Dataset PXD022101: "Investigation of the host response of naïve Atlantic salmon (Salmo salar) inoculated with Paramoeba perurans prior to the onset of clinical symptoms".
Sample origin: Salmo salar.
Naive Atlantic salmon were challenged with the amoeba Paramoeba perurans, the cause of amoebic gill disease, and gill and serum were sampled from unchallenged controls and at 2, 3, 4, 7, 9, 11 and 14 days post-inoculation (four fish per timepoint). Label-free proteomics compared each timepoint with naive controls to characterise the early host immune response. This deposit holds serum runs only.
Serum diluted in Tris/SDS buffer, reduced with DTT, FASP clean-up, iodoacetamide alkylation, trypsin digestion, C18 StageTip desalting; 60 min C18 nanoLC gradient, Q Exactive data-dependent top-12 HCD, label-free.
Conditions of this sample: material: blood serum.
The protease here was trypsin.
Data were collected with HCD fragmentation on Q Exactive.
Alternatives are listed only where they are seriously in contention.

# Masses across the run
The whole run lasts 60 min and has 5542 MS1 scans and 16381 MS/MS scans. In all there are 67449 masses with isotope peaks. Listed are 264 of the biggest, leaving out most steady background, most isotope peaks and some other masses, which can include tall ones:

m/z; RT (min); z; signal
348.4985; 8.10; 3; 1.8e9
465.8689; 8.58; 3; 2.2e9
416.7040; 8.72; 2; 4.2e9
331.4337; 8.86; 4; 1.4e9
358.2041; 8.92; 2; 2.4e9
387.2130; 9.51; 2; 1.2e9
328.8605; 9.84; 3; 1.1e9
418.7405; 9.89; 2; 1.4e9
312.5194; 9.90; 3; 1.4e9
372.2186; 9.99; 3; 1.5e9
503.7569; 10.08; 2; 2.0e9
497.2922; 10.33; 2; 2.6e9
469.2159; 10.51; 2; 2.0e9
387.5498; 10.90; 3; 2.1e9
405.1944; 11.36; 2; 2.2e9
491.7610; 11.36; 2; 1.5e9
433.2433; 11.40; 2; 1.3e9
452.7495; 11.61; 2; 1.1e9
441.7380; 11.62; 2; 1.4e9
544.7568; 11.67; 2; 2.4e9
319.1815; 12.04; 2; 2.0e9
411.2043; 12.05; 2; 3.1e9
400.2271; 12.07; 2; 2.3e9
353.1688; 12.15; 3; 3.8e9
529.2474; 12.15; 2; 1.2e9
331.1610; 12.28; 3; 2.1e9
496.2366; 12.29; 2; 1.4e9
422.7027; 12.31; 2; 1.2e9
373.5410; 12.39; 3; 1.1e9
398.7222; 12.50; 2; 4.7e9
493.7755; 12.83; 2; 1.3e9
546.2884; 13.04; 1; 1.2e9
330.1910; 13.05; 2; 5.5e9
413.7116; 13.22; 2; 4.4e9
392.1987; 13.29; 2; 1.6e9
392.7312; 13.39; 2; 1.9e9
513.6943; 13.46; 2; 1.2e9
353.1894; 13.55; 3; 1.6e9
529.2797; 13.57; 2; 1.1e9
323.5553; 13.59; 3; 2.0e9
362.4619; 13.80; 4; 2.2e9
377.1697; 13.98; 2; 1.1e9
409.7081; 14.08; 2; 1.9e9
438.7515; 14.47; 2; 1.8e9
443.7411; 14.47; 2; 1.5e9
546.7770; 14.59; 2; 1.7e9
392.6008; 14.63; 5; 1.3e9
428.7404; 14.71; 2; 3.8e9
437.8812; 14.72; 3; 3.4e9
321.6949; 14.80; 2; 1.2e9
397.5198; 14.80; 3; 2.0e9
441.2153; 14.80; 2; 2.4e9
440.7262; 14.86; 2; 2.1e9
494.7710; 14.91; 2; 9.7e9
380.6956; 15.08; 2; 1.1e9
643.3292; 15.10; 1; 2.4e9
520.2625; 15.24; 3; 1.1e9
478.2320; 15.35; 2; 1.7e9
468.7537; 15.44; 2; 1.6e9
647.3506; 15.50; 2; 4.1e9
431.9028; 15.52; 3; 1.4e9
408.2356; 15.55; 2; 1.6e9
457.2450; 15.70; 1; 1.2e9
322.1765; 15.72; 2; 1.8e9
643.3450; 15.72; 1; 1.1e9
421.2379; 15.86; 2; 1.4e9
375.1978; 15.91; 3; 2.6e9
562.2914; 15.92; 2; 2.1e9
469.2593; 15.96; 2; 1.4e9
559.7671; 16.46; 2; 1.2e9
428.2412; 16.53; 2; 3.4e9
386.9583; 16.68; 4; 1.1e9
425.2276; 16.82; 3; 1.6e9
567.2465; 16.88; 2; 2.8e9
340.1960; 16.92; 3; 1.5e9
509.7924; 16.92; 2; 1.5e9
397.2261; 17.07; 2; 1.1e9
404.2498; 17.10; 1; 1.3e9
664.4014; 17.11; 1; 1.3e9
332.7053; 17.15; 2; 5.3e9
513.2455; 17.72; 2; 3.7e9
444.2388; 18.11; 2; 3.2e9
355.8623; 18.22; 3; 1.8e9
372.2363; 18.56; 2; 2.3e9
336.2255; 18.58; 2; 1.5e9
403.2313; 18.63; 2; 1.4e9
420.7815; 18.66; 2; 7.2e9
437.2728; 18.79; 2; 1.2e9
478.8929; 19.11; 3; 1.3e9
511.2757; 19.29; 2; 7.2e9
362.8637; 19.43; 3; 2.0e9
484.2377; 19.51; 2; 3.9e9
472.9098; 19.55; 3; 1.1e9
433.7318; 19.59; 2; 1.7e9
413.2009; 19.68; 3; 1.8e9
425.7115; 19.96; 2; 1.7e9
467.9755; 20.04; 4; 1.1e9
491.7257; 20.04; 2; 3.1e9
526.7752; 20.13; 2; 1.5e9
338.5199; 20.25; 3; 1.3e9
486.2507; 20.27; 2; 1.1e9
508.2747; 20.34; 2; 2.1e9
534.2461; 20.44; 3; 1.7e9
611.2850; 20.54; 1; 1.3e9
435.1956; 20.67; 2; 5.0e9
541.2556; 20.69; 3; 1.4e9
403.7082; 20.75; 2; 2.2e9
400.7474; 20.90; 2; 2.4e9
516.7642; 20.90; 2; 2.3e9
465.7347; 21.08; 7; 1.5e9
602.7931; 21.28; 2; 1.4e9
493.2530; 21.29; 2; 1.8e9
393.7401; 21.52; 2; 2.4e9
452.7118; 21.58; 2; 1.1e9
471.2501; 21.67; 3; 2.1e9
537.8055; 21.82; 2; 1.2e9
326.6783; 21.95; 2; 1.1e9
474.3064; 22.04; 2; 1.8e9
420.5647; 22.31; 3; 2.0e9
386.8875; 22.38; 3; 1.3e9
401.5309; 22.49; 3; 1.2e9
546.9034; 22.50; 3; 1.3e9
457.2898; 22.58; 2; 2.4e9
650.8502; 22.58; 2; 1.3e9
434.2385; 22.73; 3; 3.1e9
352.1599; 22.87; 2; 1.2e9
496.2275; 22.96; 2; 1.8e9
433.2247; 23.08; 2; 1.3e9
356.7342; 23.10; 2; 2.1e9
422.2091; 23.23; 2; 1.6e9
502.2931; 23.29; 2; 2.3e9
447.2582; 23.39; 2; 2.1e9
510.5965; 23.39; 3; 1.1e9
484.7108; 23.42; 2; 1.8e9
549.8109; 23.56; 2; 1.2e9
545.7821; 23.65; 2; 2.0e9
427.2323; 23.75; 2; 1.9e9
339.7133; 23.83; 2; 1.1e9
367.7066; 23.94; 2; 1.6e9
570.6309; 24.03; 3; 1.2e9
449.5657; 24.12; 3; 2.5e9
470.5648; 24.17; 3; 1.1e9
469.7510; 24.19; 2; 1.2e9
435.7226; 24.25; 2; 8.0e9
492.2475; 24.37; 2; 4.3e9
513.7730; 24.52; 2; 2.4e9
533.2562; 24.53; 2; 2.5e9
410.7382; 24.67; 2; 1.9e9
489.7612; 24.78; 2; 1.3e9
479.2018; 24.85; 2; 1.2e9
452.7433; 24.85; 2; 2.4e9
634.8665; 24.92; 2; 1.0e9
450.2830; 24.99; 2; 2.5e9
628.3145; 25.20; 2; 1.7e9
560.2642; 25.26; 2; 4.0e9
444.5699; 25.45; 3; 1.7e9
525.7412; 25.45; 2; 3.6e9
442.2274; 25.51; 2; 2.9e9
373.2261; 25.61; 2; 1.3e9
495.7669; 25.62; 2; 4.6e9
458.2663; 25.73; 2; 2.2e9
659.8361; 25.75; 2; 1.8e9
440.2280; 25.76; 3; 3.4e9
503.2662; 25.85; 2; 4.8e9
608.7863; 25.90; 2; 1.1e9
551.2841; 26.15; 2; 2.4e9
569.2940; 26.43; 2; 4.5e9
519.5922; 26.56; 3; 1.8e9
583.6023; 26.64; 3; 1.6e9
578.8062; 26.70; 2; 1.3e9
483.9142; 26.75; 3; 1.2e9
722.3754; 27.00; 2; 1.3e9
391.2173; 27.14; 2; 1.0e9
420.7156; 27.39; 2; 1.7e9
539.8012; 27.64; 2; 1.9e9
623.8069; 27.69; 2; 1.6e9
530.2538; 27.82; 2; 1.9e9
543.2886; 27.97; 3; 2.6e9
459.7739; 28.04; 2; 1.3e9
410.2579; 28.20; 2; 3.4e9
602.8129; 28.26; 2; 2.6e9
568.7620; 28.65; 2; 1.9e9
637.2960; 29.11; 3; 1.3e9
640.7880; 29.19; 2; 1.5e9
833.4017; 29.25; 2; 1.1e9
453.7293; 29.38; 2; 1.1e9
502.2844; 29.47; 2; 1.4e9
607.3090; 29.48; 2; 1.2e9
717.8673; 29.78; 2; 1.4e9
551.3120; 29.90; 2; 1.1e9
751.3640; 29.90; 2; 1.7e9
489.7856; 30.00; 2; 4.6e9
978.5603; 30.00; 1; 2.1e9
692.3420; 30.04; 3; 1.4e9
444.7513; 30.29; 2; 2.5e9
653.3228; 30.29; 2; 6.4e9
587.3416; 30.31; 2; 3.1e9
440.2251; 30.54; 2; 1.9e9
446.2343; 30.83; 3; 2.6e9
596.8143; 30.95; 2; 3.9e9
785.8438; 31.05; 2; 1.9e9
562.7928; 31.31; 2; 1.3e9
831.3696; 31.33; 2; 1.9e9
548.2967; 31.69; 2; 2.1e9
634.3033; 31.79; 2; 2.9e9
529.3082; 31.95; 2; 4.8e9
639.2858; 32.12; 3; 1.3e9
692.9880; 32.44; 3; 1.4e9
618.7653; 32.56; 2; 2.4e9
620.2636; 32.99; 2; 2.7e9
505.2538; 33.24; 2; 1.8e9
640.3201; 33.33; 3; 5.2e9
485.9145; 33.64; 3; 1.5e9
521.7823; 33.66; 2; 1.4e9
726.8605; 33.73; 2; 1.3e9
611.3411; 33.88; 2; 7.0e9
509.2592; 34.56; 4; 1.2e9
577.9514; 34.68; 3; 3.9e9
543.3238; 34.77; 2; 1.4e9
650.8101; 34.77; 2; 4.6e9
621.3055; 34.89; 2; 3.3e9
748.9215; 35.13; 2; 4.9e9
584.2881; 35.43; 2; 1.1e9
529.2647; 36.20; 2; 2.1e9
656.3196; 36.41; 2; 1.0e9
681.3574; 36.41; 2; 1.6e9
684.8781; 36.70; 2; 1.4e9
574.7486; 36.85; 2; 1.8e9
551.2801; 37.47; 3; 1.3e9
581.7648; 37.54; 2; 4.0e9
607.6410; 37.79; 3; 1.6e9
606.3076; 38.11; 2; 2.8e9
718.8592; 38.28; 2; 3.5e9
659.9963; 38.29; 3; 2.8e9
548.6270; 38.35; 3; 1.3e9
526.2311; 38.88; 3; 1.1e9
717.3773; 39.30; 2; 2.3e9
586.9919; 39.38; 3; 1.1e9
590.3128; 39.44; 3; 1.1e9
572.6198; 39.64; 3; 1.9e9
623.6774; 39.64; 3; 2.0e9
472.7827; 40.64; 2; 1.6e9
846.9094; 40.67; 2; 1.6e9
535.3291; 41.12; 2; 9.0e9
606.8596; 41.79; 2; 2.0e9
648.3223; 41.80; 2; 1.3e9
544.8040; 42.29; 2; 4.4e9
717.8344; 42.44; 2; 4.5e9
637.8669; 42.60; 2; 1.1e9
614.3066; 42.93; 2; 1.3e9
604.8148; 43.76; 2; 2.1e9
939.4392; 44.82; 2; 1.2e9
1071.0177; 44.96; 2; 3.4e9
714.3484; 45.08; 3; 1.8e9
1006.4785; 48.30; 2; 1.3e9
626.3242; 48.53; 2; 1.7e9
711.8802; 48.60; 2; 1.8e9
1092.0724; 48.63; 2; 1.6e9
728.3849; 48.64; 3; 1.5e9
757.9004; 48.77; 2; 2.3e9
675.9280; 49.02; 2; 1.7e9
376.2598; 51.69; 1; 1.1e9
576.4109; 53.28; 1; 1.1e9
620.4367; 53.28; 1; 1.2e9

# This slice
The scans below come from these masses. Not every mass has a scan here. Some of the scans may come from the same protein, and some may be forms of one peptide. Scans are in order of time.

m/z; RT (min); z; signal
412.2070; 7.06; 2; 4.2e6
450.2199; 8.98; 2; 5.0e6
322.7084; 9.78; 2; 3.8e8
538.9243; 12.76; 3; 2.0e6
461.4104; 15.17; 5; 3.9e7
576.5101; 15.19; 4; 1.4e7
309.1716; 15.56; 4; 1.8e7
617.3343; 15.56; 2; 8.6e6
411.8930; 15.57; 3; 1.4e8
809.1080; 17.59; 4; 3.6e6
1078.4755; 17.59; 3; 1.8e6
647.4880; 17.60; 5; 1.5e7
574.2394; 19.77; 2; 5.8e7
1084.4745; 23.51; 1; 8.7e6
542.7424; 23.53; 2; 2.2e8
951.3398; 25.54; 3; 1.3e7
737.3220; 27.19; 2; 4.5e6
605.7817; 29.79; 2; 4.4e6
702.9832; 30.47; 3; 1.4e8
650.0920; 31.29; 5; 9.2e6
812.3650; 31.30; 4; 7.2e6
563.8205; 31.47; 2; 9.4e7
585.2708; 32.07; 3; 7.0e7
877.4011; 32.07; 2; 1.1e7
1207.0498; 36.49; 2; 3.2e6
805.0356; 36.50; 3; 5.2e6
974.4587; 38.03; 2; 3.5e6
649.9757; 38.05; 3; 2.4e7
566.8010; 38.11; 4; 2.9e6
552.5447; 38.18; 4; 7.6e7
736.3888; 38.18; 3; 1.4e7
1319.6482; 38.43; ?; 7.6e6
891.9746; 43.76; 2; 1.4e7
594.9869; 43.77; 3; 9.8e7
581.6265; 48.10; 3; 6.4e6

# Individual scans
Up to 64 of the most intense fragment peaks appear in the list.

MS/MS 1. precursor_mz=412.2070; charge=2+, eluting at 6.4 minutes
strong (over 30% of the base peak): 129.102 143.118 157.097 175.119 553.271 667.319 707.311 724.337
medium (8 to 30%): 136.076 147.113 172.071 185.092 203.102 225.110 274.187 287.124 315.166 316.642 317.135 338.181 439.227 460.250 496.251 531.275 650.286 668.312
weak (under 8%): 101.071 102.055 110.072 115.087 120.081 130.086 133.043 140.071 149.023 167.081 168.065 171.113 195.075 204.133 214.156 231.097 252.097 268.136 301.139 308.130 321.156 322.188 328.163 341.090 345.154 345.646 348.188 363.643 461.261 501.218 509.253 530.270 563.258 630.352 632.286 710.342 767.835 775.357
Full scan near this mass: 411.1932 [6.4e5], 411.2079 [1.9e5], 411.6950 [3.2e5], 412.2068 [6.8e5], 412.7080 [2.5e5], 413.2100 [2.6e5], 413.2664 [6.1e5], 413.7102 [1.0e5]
Proposed peptides: {"VGNGGTYR": 0.99}
Annotated peaks: a2 129.102 | imm. Y 136.076 | b2 157.097 | int. GN 172.071 | y1 175.119 | y5-H2O++ 268.136 | y2-NH3 321.156 | b4 328.163 | y2 338.181 | y3 439.227 | y4 496.251 | y5 553.271 | y6-NH3 650.286 | y6 667.319 | y7-NH3 707.311 | y7 724.337

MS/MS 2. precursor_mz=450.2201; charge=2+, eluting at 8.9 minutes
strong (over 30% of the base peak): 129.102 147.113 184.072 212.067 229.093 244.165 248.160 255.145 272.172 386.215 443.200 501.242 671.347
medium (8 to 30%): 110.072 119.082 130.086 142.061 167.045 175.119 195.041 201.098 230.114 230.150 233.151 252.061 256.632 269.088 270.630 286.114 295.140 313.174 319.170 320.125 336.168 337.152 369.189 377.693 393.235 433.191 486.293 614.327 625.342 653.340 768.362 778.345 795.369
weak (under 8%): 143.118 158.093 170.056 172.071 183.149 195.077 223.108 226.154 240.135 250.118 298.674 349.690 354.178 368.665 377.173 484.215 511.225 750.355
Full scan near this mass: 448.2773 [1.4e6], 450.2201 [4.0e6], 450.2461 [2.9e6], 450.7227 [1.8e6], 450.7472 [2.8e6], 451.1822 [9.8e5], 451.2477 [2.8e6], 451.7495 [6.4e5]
Proposed peptides: {"NNGIDNPR": 0.99}
Annotated peaks: y1-NH3 158.093 | int. NG 172.071 | y1 175.119 | a2 201.098 | b2-NH3 212.067 | b2 229.093 | y2-NH3 255.145 | b3-NH3 269.088 | y2 272.172 | b3 286.114 | y3-NH3 369.189 | y3 386.215 | y4-NH3 484.215 | y4 501.242 | y5 614.327 | y6-H2O 653.340 | y6 671.347 | y7-NH3 768.362

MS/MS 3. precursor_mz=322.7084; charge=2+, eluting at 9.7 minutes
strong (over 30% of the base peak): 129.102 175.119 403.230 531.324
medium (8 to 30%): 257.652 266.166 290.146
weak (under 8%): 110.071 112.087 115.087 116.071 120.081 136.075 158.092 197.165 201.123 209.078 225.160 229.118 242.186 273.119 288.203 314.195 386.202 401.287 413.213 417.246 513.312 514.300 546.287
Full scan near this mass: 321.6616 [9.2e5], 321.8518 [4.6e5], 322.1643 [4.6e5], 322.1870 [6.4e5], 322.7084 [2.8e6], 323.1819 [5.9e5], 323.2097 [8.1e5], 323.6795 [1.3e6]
Proposed peptides: {"LKGAGAK": 0.50}
Annotated peaks: y1-H2O 129.102 | y2-NH3 201.123 | b2-NH3 225.160 | b2 242.186 | y6-NH3++ 257.652 | y6++ 266.166 | prec-NH3++ 314.195 | y5-NH3 386.202 | y5 403.230 | y6-NH3 514.300 | y6 531.324

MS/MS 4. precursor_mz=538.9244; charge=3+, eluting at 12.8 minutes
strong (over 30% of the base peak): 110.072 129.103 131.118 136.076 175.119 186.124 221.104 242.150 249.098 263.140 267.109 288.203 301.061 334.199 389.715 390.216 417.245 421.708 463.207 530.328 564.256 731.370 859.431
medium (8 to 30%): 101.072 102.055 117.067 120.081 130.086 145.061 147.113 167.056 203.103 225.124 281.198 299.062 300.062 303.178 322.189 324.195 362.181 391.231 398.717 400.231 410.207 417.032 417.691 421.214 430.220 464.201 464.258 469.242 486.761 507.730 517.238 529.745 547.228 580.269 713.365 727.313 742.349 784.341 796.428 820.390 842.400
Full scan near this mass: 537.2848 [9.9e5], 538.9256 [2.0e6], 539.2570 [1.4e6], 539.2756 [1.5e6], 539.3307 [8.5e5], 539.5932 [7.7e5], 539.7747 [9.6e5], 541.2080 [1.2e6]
Proposed peptides: {"GKISTTENGYTC(+57.02)QR": 0.99}
Annotated peaks: imm. Q 101.072 | imm. E 102.055 | imm. Y 136.076 | y1 175.119 | b2 186.124 | b3-H2O 281.198 | y2 303.178 | y3 463.207 | y4-NH3 547.228 | y4 564.256 | y5 727.313 | y6 784.341

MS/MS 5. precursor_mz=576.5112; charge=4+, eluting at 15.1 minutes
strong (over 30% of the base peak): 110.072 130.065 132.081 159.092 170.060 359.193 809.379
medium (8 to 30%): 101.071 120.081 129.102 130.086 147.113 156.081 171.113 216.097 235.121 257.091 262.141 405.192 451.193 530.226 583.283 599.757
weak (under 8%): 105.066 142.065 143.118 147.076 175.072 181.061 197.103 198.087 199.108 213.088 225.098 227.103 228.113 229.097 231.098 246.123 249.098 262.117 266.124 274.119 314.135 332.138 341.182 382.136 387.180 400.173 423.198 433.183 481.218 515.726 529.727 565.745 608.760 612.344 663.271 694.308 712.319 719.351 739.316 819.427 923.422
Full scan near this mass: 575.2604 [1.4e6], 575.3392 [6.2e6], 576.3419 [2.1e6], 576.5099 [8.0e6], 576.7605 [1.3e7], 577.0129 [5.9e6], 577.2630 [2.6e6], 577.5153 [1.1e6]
Proposed peptides: {"WSSQSPHQHASFNPESHPDK": 0.90}
Annotated peaks: imm. Q 101.071 | imm. H 110.072 | imm. F 120.081 | y1-H2O 129.102 | y1-NH3 130.086 | int. SS-CO 147.076 | y1 147.113 | imm. W 159.092 | int. SS 175.072 | int. SH-CO 197.103 | int. SQ-H2O 198.087 | int. PE-CO 199.108 | int. PD 213.088 | int. SQ 216.097 | int. SH 225.098 | int. PE 227.103 | int. PH 235.121 | a2 246.123 | int. FN 262.117 | y2 262.141 | int. HQ 266.124 | b2 274.119 | int. PES 314.135 | y3-H2O 341.182 | y3 359.193 | y7++ 405.192 | int. PESH 451.193 | b9-NH3++ 529.727 | y5 583.283 | b11-NH3++ 608.760 | int. PESHPD 663.271 | y6 712.319 | b13-NH3++ 739.316 | y7 809.379 | y8 923.422

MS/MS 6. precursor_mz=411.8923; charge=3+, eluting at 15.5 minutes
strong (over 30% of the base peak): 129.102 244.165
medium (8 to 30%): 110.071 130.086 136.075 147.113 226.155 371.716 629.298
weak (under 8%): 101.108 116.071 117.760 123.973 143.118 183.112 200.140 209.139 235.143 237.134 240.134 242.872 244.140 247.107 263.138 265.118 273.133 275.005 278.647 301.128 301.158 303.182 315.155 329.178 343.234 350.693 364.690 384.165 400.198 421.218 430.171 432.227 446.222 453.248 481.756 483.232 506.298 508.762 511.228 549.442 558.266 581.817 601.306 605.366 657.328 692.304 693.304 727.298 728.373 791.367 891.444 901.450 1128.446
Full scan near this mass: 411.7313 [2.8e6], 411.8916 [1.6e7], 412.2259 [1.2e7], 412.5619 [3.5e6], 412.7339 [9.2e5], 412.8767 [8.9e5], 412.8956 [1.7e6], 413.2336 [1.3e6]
Proposed peptides: {"AKEYHVYVPK": 0.99}
Annotated peaks: imm. K 101.108 | imm. H 110.071 | y1-H2O 129.102 | y1-NH3 130.086 | imm. Y 136.075 | y1 147.113 | b2-NH3 183.112 | b2 200.140 | int. HV-CO 209.139 | y2-H2O 226.155 | int. VY-CO 235.143 | int. HV 237.134 | y2 244.165 | int. VY 263.138 | int. YH-CO 273.133 | int. YH 301.128 | b5++ 315.155 | b3 329.178 | y3 343.234 | b6++ 364.690 | y6++ 371.716 | int. YHV 400.198 | int. EYH 430.171 | b7++ 446.222 | y7++ 453.248 | y4 506.298 | y8-H2O++ 508.762 | int. KEYH 558.266 | y9++ 581.817 | a5 601.306 | y5 605.366 | b5 629.298 | b6 728.373 | b7 891.444

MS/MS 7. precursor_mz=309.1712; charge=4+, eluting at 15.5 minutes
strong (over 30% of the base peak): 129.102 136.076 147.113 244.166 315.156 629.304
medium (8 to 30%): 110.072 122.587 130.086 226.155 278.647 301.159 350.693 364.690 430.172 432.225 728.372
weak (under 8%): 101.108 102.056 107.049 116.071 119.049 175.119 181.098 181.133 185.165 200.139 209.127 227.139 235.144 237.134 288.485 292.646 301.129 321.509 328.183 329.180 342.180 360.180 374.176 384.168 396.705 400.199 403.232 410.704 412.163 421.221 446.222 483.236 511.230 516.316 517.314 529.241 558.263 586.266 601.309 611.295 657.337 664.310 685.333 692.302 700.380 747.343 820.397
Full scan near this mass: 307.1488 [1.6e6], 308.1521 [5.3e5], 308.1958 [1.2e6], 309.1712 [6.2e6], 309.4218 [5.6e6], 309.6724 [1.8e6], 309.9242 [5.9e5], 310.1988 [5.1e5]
The same neutral mass as scan 6, at another charge and at about the same time. Shared peaks include that scan's b3, b5, b5++, b6, b6++, b7++, y1 and y2.
Proposed peptides: {"AKEYHVYVPK": 0.99}
Annotated peaks: imm. K 101.108 | imm. E 102.056 | imm. H 110.072 | y2++ 122.587 | y1-H2O 129.102 | y1-NH3 130.086 | imm. Y 136.076 | y1 147.113 | b2 200.139 | y2-H2O 226.155 | y2-NH3 227.139 | int. HV 237.134 | y2 244.166 | int. YH 301.129 | b5++ 315.156 | b3 329.180 | b6++ 364.690 | int. YHV 400.199 | int. EYH-H2O 412.163 | int. EYH 430.172 | b7++ 446.222 | int. EYHV 529.241 | int. KEYH 558.263 | a5 601.309 | b5-H2O 611.295 | b5 629.304 | a6 700.380 | b6 728.372

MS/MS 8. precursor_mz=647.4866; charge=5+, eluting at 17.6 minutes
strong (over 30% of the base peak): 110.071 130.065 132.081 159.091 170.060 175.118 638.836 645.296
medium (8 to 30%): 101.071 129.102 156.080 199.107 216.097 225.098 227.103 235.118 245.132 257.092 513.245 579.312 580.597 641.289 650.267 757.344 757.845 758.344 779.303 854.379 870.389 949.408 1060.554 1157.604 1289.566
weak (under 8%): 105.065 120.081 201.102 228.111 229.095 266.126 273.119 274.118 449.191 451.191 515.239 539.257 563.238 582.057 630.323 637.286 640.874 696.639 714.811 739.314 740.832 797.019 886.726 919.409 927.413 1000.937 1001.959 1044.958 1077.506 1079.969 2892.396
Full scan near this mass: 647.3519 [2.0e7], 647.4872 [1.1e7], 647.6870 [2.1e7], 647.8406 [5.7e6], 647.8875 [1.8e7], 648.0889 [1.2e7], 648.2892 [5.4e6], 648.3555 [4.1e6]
Relative to scan 5, this peptide measures about 930.38 Da heavier. Recurring here: that scan's b2. Shifted by that mass, divided by the ion's charge: that scan's y1 to 1077.506 (y9 here), y3 to 1289.566 (y11 here), y7++ to 870.389 (y15++ here).
Proposed peptides: {"WSSQSPHQHASFNPESHPDKGLESNNC(+57.02)R": 0.99}
Annotated peaks: imm. Q 101.071 | imm. H 110.071 | imm. F 120.081 | imm. W 159.091 | y1 175.118 | int. PE-CO 199.107 | int. SQ 216.097 | y3++ 225.098 | int. PE 227.103 | int. PH 235.118 | b2 274.118 | y3 449.191 | int. PESH 451.191 | y9++ 539.257 | y4 563.238 | y15+++ 580.597 | y11++ 645.296 | y5 650.267 | y18+++ 696.639 | b13-NH3++ 739.314 | y13++ 757.344 | y13++ iso1 757.845 | y13++ iso2 758.344 | y6 779.303 | y22+++ 854.379 | y15++ 870.389 | y23+++ 886.726 | y16++ 927.413 | y8 949.408 | y17++ 1000.937 | y9 1077.506 | y19++ 1079.969 | y11 1289.566

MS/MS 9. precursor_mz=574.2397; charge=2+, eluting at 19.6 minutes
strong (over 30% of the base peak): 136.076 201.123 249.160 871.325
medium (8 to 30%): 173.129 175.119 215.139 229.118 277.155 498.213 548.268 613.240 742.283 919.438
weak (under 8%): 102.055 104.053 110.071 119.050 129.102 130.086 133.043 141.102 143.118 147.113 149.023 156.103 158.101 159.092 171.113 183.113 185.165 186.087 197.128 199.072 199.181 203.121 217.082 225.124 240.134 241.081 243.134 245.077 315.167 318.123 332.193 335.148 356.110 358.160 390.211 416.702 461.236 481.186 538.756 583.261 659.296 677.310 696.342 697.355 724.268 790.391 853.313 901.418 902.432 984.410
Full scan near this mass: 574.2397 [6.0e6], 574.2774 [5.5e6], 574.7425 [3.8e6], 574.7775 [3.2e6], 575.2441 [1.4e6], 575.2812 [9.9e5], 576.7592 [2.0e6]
Proposed peptides: {"YLEEDYC(+57.02)R": 0.99}
Annotated peaks: imm. E 102.055 | imm. C(cam) 133.043 | imm. Y 136.076 | y1 175.119 | int. LE-CO 215.139 | int. ED-CO 217.082 | int. LE-H2O 225.124 | int. LE 243.134 | int. ED 245.077 | a2 249.160 | b2 277.155 | y2-NH3 318.123 | y2 335.148 | y3-NH3 481.186 | y3 498.213 | y4 613.240 | y5-H2O 724.268 | y5 742.283 | y6-H2O 853.313 | y6 871.325 | y7 984.410

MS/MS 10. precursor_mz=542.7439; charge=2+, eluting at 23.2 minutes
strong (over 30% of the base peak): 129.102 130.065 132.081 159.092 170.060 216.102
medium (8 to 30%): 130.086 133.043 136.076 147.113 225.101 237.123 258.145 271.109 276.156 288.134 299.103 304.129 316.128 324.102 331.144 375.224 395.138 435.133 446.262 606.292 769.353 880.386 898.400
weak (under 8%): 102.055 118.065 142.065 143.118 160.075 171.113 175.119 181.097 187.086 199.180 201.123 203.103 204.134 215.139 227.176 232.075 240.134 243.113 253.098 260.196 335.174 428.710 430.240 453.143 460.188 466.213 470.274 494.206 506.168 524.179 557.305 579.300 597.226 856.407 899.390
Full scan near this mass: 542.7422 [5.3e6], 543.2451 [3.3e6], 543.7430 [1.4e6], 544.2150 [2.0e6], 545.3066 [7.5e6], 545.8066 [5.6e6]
Proposed peptides: {"WEYC(+57.02)AVEK": 0.99}
Annotated peaks: imm. E 102.055 | y1-H2O 129.102 | y1-NH3 130.086 | imm. C(cam) 133.043 | imm. Y 136.076 | y1 147.113 | imm. W 159.092 | y2-H2O 258.145 | y2 276.156 | a2 288.134 | b2 316.128 | int. C(+57.02)AV 331.144 | y3 375.224 | int. YC(+57.02)A 395.138 | int. EYC(+57.02)-H2O 435.133 | y4 446.262 | int. EYC(+57.02) 453.143 | int. C(+57.02)AVE 460.188 | int. YC(+57.02)AV 494.206 | int. EYC(+57.02)A 524.179 | y5 606.292 | y6 769.353 | y7-H2O 880.386 | y7 898.400

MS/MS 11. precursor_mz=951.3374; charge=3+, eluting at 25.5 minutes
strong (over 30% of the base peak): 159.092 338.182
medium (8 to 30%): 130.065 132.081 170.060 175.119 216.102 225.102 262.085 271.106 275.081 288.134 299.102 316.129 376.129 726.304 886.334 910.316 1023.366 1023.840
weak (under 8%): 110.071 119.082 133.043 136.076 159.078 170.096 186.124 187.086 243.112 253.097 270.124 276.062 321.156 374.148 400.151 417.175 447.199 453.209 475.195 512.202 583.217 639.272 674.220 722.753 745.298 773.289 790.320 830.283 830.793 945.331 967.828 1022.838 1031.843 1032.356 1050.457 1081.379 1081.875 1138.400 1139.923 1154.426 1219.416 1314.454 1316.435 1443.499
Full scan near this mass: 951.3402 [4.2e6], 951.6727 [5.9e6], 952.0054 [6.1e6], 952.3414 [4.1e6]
Proposed peptides: {"WETC(+57.02)NVQDC(+57.02)SEEC(+57.02)MHC(+57.02)SGEDYR": 0.99}
Annotated peaks: imm. H 110.071 | imm. C(cam) 133.043 | imm. Y 136.076 | imm. W 159.092 | y1 175.119 | int. TC(+57.02) 262.085 | int. C(+57.02)N 275.081 | int. DC(+57.02) 276.062 | a2 288.134 | b2 316.129 | y2-NH3 321.156 | y2 338.182 | int. C(+57.02)NV 374.148 | int. TC(+57.02)N 376.129 | b3 417.175 | y3 453.209 | int. TC(+57.02)NV 475.195 | y8++ 512.202 | y5 639.272 | b5-NH3 674.220 | y6 726.304 | b6-NH3 773.289 | b6 790.320 | y13++ 830.283 | y7 886.334 | y14++ 910.316 | prec-H2O+++ 945.331 | y15++ 967.828 | y16-H2O++ 1022.838 | y16++ 1031.843 | y17++ 1081.379 | y17++ iso1 1081.875 | y18++ 1138.400 | y9 1154.426 | y10 1314.454 | y11 1443.499

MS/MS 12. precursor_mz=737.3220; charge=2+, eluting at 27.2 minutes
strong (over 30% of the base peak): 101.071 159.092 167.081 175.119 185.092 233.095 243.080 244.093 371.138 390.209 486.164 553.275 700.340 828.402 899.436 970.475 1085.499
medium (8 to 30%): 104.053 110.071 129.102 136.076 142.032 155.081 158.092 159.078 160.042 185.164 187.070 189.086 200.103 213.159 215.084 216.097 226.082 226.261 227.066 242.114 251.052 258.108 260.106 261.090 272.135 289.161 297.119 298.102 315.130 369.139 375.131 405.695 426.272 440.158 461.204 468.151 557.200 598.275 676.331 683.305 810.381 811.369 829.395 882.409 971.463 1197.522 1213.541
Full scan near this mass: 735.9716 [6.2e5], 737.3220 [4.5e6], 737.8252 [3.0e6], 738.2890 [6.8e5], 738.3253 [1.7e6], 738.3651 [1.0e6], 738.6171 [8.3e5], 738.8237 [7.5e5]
Proposed peptides: {"EMQDAAQFYTNR": 0.99}
Annotated peaks: imm. Q 101.071 | imm. M 104.053 | imm. Y 136.076 | y1-NH3 158.092 | int. DA-CO 159.078 | y1 175.119 | int. DA 187.070 | int. AQ 200.103 | int. TN 216.097 | a2 233.095 | b2-H2O 243.080 | int. QD 244.093 | int. DAA 258.108 | int. MQ 260.106 | b2 261.090 | y2-NH3 272.135 | y2 289.161 | int. QDA 315.130 | b3-H2O 371.138 | int. MQD 375.131 | y3 390.209 | y6-H2O++ 405.695 | b4-H2O 486.164 | y4 553.275 | b5-H2O 557.200 | y10-H2O++ 598.275 | y5 700.340 | y6-H2O 810.381 | y6-NH3 811.369 | y6 828.402 | y7-NH3 882.409 | y7 899.436 | y8 970.475 | y9 1085.499

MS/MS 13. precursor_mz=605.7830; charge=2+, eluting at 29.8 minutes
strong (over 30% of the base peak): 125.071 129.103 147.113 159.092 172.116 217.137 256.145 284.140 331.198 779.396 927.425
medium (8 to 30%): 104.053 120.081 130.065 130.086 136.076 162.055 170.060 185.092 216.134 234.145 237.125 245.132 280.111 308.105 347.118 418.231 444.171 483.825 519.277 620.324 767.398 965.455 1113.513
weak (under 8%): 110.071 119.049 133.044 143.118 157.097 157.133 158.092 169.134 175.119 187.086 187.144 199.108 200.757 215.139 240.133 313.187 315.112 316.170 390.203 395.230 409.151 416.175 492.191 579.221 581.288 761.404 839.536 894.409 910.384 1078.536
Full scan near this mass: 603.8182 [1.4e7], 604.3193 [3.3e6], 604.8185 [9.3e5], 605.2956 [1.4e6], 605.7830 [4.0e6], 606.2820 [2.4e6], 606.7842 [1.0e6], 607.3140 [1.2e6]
Proposed peptides: {"PWC(+57.02)FTTSPSK": 0.99}
Annotated peaks: imm. F 120.081 | y1-H2O 129.103 | y1-NH3 130.086 | imm. C(cam) 133.044 | y1 147.113 | int. SP-CO 157.097 | imm. W 159.092 | int. SP 185.092 | y2-H2O 216.134 | y2 234.145 | a2 256.145 | int. C(+57.02)F-CO 280.111 | b2 284.140 | int. C(+57.02)F 308.105 | y3-H2O 313.187 | y3 331.198 | int. WC(+57.02) 347.118 | a3 416.175 | y4 418.231 | b3 444.171 | y5 519.277 | y6 620.324 | y7 767.398 | y8 927.425 | y9 1113.513

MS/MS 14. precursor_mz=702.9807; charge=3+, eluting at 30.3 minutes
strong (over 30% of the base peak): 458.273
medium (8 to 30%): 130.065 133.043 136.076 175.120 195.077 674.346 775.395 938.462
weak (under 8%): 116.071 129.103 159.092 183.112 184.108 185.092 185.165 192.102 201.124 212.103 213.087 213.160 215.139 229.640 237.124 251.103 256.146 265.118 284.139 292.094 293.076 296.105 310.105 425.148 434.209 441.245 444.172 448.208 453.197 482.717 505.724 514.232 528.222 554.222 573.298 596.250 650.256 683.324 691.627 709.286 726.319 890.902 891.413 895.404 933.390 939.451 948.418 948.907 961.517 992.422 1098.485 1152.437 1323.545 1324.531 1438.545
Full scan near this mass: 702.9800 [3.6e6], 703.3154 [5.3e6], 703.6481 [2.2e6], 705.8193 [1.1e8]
Proposed peptides: {"NPDGDRAPWC(+57.02)YTTDPSVR": 0.99}
Annotated peaks: imm. C(cam) 133.043 | imm. Y 136.076 | imm. W 159.092 | y1 175.120 | a2 184.108 | int. PS 185.092 | b2-NH3 195.077 | b2 212.103 | int. PD 213.087 | y4++ 229.640 | int. YT-CO 237.124 | int. PW-CO 256.146 | int. YT 265.118 | int. PW 284.139 | b3-NH3 310.105 | int. C(+57.02)YT 425.148 | y4-NH3 441.245 | int. PWC(+57.02) 444.172 | y4 458.273 | y5 573.298 | y6 674.346 | b7-NH3 709.286 | b7 726.319 | y7 775.395 | y15++ 890.902 | y8 938.462 | y16++ 948.418 | b9-NH3 992.422 | y9 1098.485 | b10-NH3 1152.437

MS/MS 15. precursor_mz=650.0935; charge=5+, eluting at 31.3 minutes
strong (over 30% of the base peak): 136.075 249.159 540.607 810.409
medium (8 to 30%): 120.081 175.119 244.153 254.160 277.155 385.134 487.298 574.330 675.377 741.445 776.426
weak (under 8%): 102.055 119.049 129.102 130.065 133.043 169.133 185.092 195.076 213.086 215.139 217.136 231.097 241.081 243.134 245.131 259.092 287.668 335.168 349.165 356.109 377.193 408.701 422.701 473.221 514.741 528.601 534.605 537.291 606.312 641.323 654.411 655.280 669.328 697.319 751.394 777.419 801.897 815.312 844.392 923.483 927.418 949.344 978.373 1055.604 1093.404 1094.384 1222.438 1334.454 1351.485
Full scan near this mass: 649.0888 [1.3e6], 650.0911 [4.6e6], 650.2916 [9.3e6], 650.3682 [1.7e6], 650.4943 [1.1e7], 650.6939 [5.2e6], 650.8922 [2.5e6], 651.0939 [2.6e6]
Proposed peptides: {"YLEEDYC(+57.02)RNPDGDPRPWC(+57.02)FTTSPSKR": 0.90}
Annotated peaks: imm. E 102.055 | imm. F 120.081 | imm. C(cam) 133.043 | imm. Y 136.075 | y1 175.119 | int. SP 185.092 | int. PD 213.086 | int. LE-CO 215.139 | int. EE-CO 231.097 | int. EE-H2O 241.081 | int. LE 243.134 | y4++ 244.153 | a2 249.159 | int. PR 254.160 | int. EE 259.092 | b2 277.155 | y5++ 287.668 | int. PDGD 385.134 | y4 487.298 | int. PRPW 537.291 | y13+++ 540.607 | y5 574.330 | y6 675.377 | int. PRPWC(+57.02) 697.319 | y7 776.426 | y13-NH3++ 801.897 | y13++ 810.409 | int. PRPWC(+57.02)F 844.392

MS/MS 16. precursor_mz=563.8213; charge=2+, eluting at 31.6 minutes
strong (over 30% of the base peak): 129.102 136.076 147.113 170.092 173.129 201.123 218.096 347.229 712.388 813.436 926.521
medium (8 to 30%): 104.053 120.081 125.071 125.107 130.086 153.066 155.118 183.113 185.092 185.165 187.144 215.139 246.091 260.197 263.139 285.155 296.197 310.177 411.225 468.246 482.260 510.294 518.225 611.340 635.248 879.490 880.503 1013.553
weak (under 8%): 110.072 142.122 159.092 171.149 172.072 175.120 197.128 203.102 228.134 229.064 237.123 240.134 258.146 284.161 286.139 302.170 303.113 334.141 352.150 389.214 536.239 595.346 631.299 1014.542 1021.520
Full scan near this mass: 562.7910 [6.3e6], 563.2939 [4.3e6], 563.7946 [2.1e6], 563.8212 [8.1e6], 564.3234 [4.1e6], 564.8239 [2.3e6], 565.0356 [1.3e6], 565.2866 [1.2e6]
Proposed peptides: {"LSITTTYSLK": 0.99}
Annotated peaks: y1-H2O 129.102 | y1-NH3 130.086 | imm. Y 136.076 | y1 147.113 | a2 173.129 | b2-H2O 183.113 | int. TT-H2O 185.092 | int. IT-CO 187.144 | int. IT-H2O 197.128 | b2 201.123 | int. TT 203.102 | int. IT 215.139 | y2 260.197 | int. SIT-H2O 284.161 | b3-H2O 296.197 | int. SIT 302.170 | int. TYS-H2O 334.141 | y3 347.229 | int. TYS 352.150 | y4 510.294 | y5 611.340 | y6 712.388 | y7 813.436 | y8 926.521 | y9 1013.553
Likely interfering peptide: NMGNILATYK (2+, m/z 562.79): b2 246.091 | b3 303.113 | y2 310.177 | y3 411.225 | y4 482.260 | y5 595.346 | y8 879.490

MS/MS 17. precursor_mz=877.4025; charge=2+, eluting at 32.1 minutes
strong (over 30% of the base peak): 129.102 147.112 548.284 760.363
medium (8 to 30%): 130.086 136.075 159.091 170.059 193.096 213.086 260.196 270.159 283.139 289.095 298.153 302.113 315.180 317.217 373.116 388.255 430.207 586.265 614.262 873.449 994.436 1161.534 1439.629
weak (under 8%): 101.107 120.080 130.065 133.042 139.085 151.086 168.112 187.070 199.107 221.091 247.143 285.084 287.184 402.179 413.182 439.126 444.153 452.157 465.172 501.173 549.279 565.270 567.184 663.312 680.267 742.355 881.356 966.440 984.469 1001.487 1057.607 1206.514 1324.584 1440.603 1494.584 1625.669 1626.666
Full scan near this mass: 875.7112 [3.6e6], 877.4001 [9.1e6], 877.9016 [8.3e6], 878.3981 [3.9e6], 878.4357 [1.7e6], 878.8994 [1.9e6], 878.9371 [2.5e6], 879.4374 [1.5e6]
Proposed peptides: {"KWDYC(+57.02)QIPDC(+57.02)AGLK": 0.99}
Annotated peaks: a1 101.107 | y1-H2O 129.102 | y1-NH3 130.086 | imm. C(cam) 133.042 | imm. Y 136.075 | y1 147.112 | imm. W 159.091 | int. PD 213.086 | y2 260.196 | a2 287.184 | int. C(+57.02)Q 289.095 | b2-NH3 298.153 | int. WD 302.113 | b2 315.180 | y3 317.217 | int. PDC(+57.02) 373.116 | y4 388.255 | int. C(+57.02)QI 402.179 | b3-NH3 413.182 | b3 430.207 | int. DYC(+57.02) 439.126 | int. PDC(+57.02)A 444.153 | int. YC(+57.02)Q 452.157 | int. WDY 465.172 | int. PDC(+57.02)AG 501.173 | y5 548.284 | int. DYC(+57.02)Q 567.184 | int. PDC(+57.02)AGL 614.262 | y6 663.312 | y7-H2O 742.355 | y7 760.363 | y8 873.449 | b6 881.356 | a7 966.440 | y9-NH3 984.469 | b7 994.436 | y10 1161.534 | b9 1206.514 | y11 1324.584 | y12 1439.629

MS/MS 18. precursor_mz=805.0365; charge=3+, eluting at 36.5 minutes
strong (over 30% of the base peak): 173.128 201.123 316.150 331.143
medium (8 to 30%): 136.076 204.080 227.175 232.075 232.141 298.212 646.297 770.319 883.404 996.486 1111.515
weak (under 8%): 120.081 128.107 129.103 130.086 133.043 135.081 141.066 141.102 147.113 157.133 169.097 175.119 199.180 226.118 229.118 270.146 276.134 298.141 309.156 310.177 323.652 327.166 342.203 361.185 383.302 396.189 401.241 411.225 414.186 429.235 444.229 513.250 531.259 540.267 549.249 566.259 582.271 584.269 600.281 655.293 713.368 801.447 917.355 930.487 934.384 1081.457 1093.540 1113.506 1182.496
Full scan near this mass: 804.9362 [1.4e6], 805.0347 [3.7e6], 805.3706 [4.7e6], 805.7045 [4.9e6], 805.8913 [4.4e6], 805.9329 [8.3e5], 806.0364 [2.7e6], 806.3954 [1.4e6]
Proposed peptides: {"C(+57.02)AVISSIPAGTSSTFQC(+57.02)PGMEGR": 0.99}
Annotated peaks: imm. F 120.081 | a1 133.043 | y1 175.119 | a2 204.080 | int. PAG 226.118 | b2 232.075 | y2 232.141 | y6++ 323.652 | int. PAGT 327.166 | b3 331.143 | y3 361.185 | int. ISSI 401.241 | b4 444.229 | b5-H2O 513.250 | b5 531.259 | y5 549.249 | b6-H2O 600.281 | y6 646.297 | b7-H2O 713.368 | y8-NH3 917.355 | y8 934.384 | y9 1081.457 | y10 1182.496

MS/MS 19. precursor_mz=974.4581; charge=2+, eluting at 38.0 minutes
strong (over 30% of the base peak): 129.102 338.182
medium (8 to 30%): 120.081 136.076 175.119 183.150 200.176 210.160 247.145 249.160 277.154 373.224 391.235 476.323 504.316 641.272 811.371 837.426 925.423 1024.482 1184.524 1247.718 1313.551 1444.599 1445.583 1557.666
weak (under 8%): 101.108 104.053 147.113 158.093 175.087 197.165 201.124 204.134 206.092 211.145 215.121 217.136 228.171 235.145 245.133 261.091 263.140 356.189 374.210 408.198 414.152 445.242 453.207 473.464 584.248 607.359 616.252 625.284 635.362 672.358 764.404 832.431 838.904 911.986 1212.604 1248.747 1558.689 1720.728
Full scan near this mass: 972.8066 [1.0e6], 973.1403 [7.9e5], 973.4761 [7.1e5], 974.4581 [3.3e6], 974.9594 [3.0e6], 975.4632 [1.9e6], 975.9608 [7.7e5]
Proposed peptides: {"KVYLMEC(+57.02)VNGIGMDYR": 0.99}
Annotated peaks: a1 101.108 | imm. M 104.053 | imm. Y 136.076 | y1-NH3 158.093 | y1 175.119 | a2 200.176 | b2-H2O 210.160 | b2-NH3 211.145 | int. LM-CO 217.136 | b2 228.171 | int. VY-CO 235.145 | int. LM 245.133 | int. YL-CO 249.160 | int. ME 261.091 | int. VY 263.140 | int. YL 277.154 | y2 338.182 | b3-H2O 373.224 | b3-NH3 374.210 | b3 391.235 | int. YLM 408.198 | y3 453.207 | a4 476.323 | b4 504.316 | y4 584.248 | a5 607.359 | b5 635.362 | y5 641.272 | b6 764.404 | y7 811.371 | y8 925.423 | y9 1024.482 | y10 1184.524 | y11 1313.551 | y12 1444.599 | y13 1557.666 | y14 1720.728

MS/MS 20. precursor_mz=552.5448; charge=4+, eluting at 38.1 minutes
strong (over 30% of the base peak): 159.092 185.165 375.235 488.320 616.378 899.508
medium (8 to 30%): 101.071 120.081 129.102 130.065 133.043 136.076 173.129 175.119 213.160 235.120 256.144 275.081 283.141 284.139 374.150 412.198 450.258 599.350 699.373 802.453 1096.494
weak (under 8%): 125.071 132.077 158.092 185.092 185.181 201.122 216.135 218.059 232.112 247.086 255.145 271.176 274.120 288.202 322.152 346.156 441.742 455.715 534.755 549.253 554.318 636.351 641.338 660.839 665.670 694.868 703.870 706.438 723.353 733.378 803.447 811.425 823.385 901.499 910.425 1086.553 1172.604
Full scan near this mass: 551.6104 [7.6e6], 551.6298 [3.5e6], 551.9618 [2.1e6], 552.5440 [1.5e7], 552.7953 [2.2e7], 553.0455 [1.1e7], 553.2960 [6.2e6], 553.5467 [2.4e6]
Proposed peptides: {"IVGGC(+57.02)VSKPHSWPWQISLR": 0.99}
Annotated peaks: imm. Q 101.071 | imm. C(cam) 133.043 | y1-NH3 158.092 | imm. W 159.092 | int. IS-CO 173.129 | y1 175.119 | a2 185.165 | int. IS 201.122 | b2 213.160 | int. SK 216.135 | int. GC(+57.02) 218.059 | int. PH 235.120 | int. WP-CO 256.144 | y2-NH3 271.176 | int. SW 274.120 | int. GGC(+57.02) 275.081 | int. WP 284.139 | y2 288.202 | int. PHS 322.152 | int. VGGC(+57.02) 374.150 | y3 375.235 | int. PWQ 412.198 | y7-NH3++ 441.742 | y7++ 450.258 | y4 488.320 | y5-NH3 599.350 | y5 616.378 | y17+++ 665.670 | y11-H2O++ 694.868 | y11++ 703.870 | y6 802.453 | y13++ 811.425 | y7 899.508 | y9 1172.604

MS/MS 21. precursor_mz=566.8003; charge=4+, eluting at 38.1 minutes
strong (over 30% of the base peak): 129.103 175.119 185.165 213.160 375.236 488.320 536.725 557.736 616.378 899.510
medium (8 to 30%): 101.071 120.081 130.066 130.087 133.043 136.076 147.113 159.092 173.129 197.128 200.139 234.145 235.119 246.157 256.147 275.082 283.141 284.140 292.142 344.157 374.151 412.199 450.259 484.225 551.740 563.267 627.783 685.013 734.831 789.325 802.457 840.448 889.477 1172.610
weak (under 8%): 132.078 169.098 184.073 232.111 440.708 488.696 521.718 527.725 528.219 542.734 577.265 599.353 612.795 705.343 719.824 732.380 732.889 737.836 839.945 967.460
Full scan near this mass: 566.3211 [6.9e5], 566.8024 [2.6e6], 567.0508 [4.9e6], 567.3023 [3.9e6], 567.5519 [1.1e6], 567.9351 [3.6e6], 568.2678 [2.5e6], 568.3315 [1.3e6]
Compared with scan 20, this peptide measures about 57.02 Da heavier. Shared peaks include that scan's b2, y1, y3, y4, y5, y6, y7 and y7++. Moved by the same mass, divided by the ion's charge: that scan's y11++ to 732.380, y13++ to 839.945.
Proposed peptides: {"IVGGC(+57.02)VSKPH(+57.02)SWPWQISLR": 0.65, "IVGGC(+57.02)VSK(+57.02)PHSWPWQISLR": 0.10}
The peaks do not settle the modification site.
Annotated peaks for the first candidate: imm. Q 101.071 | imm. C(cam) 133.043 | imm. W 159.092 | y1 175.119 | a2 185.165 | b2 213.160 | int. WP-CO 256.147 | int. GGC(+57.02) 275.082 | int. WP 284.140 | int. PH(+57.02) 292.142 | int. VGGC(+57.02) 374.151 | y3 375.236 | int. PWQ 412.199 | y7++ 450.259 | y4 488.320 | y5-NH3 599.353 | y5 616.378 | y11++ 732.380 | y6 802.457 | y13++ 839.945 | y13++ iso1 840.448 | y14++ 889.477 | y7 899.510

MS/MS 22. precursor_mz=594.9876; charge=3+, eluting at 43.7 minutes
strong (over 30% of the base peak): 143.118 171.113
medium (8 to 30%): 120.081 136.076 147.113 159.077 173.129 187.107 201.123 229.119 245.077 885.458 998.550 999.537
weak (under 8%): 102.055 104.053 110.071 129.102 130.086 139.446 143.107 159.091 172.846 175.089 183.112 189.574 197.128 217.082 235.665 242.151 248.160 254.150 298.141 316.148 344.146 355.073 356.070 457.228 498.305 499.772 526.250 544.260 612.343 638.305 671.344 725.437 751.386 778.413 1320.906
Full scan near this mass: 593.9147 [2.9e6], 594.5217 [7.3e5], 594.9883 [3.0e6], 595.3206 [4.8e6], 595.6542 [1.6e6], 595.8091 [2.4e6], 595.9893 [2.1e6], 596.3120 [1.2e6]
Proposed peptides: {"GLASLDEVIC(+57.02)LNHITK": 0.99}
Annotated peaks: imm. E 102.055 | imm. H 110.071 | y1-H2O 129.102 | y1-NH3 130.086 | a2 143.118 | y1 147.113 | int. AS 159.077 | b2 171.113 | int. SL-CO 173.129 | int. SL-H2O 183.112 | int. SL 201.123 | int. DE-CO 217.082 | int. LD 229.119 | b3 242.151 | int. DE 245.077 | y2 248.160 | int. SLD-H2O 298.141 | int. SLD 316.148 | int. DEV 344.146 | int. LDEV 457.228 | y4 498.305 | y8++ 499.772 | y5 612.343 | y11++ 671.344 | y6 725.437 | y7 885.458 | y8 998.550

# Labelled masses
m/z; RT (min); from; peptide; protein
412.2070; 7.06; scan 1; VGNGGTYR; plg
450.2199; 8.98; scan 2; NNGIDNPR; Uncharacterized protein isoform X1 (A0ABM3DIW4)
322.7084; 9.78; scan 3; LKGAGAK (uncertain); -
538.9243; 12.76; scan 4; GKISTTENGYTC(+57.02)QR; plg
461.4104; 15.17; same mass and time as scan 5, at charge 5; WSSQSPHQHASFNPESHPDK; plg
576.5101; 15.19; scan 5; WSSQSPHQHASFNPESHPDK; plg
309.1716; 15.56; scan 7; AKEYHVYVPK; Thyroxine-binding globulin (A0A1S3PJY5)
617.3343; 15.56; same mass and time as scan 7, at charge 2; AKEYHVYVPK; Thyroxine-binding globulin (A0A1S3PJY5)
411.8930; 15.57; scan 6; AKEYHVYVPK; Thyroxine-binding globulin (A0A1S3PJY5)
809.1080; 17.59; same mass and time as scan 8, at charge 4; WSSQSPHQHASFNPESHPDKGLESNNC(+57.02)R; plg
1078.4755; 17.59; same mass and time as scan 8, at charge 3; WSSQSPHQHASFNPESHPDKGLESNNC(+57.02)R; plg
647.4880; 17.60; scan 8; WSSQSPHQHASFNPESHPDKGLESNNC(+57.02)R; plg
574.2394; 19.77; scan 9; YLEEDYC(+57.02)R; plg
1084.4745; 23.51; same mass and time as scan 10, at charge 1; WEYC(+57.02)AVEK; plg
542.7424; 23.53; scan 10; WEYC(+57.02)AVEK; plg
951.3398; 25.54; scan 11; WETC(+57.02)NVQDC(+57.02)SEEC(+57.02)MHC(+57.02)SGEDYR; plg
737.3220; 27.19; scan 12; EMQDAAQFYTNR; CAP1
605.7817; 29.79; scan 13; PWC(+57.02)FTTSPSK; plg
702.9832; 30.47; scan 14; NPDGDRAPWC(+57.02)YTTDPSVR; plg
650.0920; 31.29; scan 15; YLEEDYC(+57.02)RNPDGDPRPWC(+57.02)FTTSPSKR; plg
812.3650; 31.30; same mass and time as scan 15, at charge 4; YLEEDYC(+57.02)RNPDGDPRPWC(+57.02)FTTSPSKR; plg
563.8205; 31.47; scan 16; LSITTTYSLK; Thyroxine-binding globulin (A0A1S3PJY5)
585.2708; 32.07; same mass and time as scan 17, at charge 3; KWDYC(+57.02)QIPDC(+57.02)AGLK; plg
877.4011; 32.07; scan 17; KWDYC(+57.02)QIPDC(+57.02)AGLK; plg
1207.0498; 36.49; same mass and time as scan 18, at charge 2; C(+57.02)AVISSIPAGTSSTFQC(+57.02)PGMEGR; Uncharacterized protein isoform X1 (A0ABM3DIW4)
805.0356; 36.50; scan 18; C(+57.02)AVISSIPAGTSSTFQC(+57.02)PGMEGR; Uncharacterized protein isoform X1 (A0ABM3DIW4)
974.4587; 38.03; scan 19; KVYLMEC(+57.02)VNGIGMDYR; plg
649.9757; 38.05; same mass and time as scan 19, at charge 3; KVYLMEC(+57.02)VNGIGMDYR; plg
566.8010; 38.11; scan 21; IVGGC(+57.02)VSKPH(+57.02)SWPWQISLR (uncertain); plg, if the peptide is right
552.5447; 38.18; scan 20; IVGGC(+57.02)VSKPHSWPWQISLR; plg
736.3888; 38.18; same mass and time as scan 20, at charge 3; IVGGC(+57.02)VSKPHSWPWQISLR; plg
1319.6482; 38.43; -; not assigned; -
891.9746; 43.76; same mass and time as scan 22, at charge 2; GLASLDEVIC(+57.02)LNHITK; Thyroxine-binding globulin (A0A1S3PJY5)
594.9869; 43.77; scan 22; GLASLDEVIC(+57.02)LNHITK; Thyroxine-binding globulin (A0A1S3PJY5)
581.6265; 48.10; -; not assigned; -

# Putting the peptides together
- Scans 1, 4, 5, 8, 9, 10, 11, 13, 14, 15, 17, 19 and 20: 13 peptides of Plasminogen (plg, A0A1S3S8H0). These scans cover residues 96-111, 172-207, 227-252, 420-445, 479-486, 501-528, 547-560 and 575-593 of its 805 residues. Scan 21 may belong here too.
- Scans 2 and 18: 2 peptides of Uncharacterized protein isoform X1 (LOC106581124, A0ABM3DIW4). These scans cover residues 267-297 of its 330 residues.
- Scans 6, 7, 16 and 22: 3 peptides of Thyroxine-binding globulin (LOC106585699, A0A1S3PJY5). These scans cover residues 362-377 and 384-403 of its 499 residues.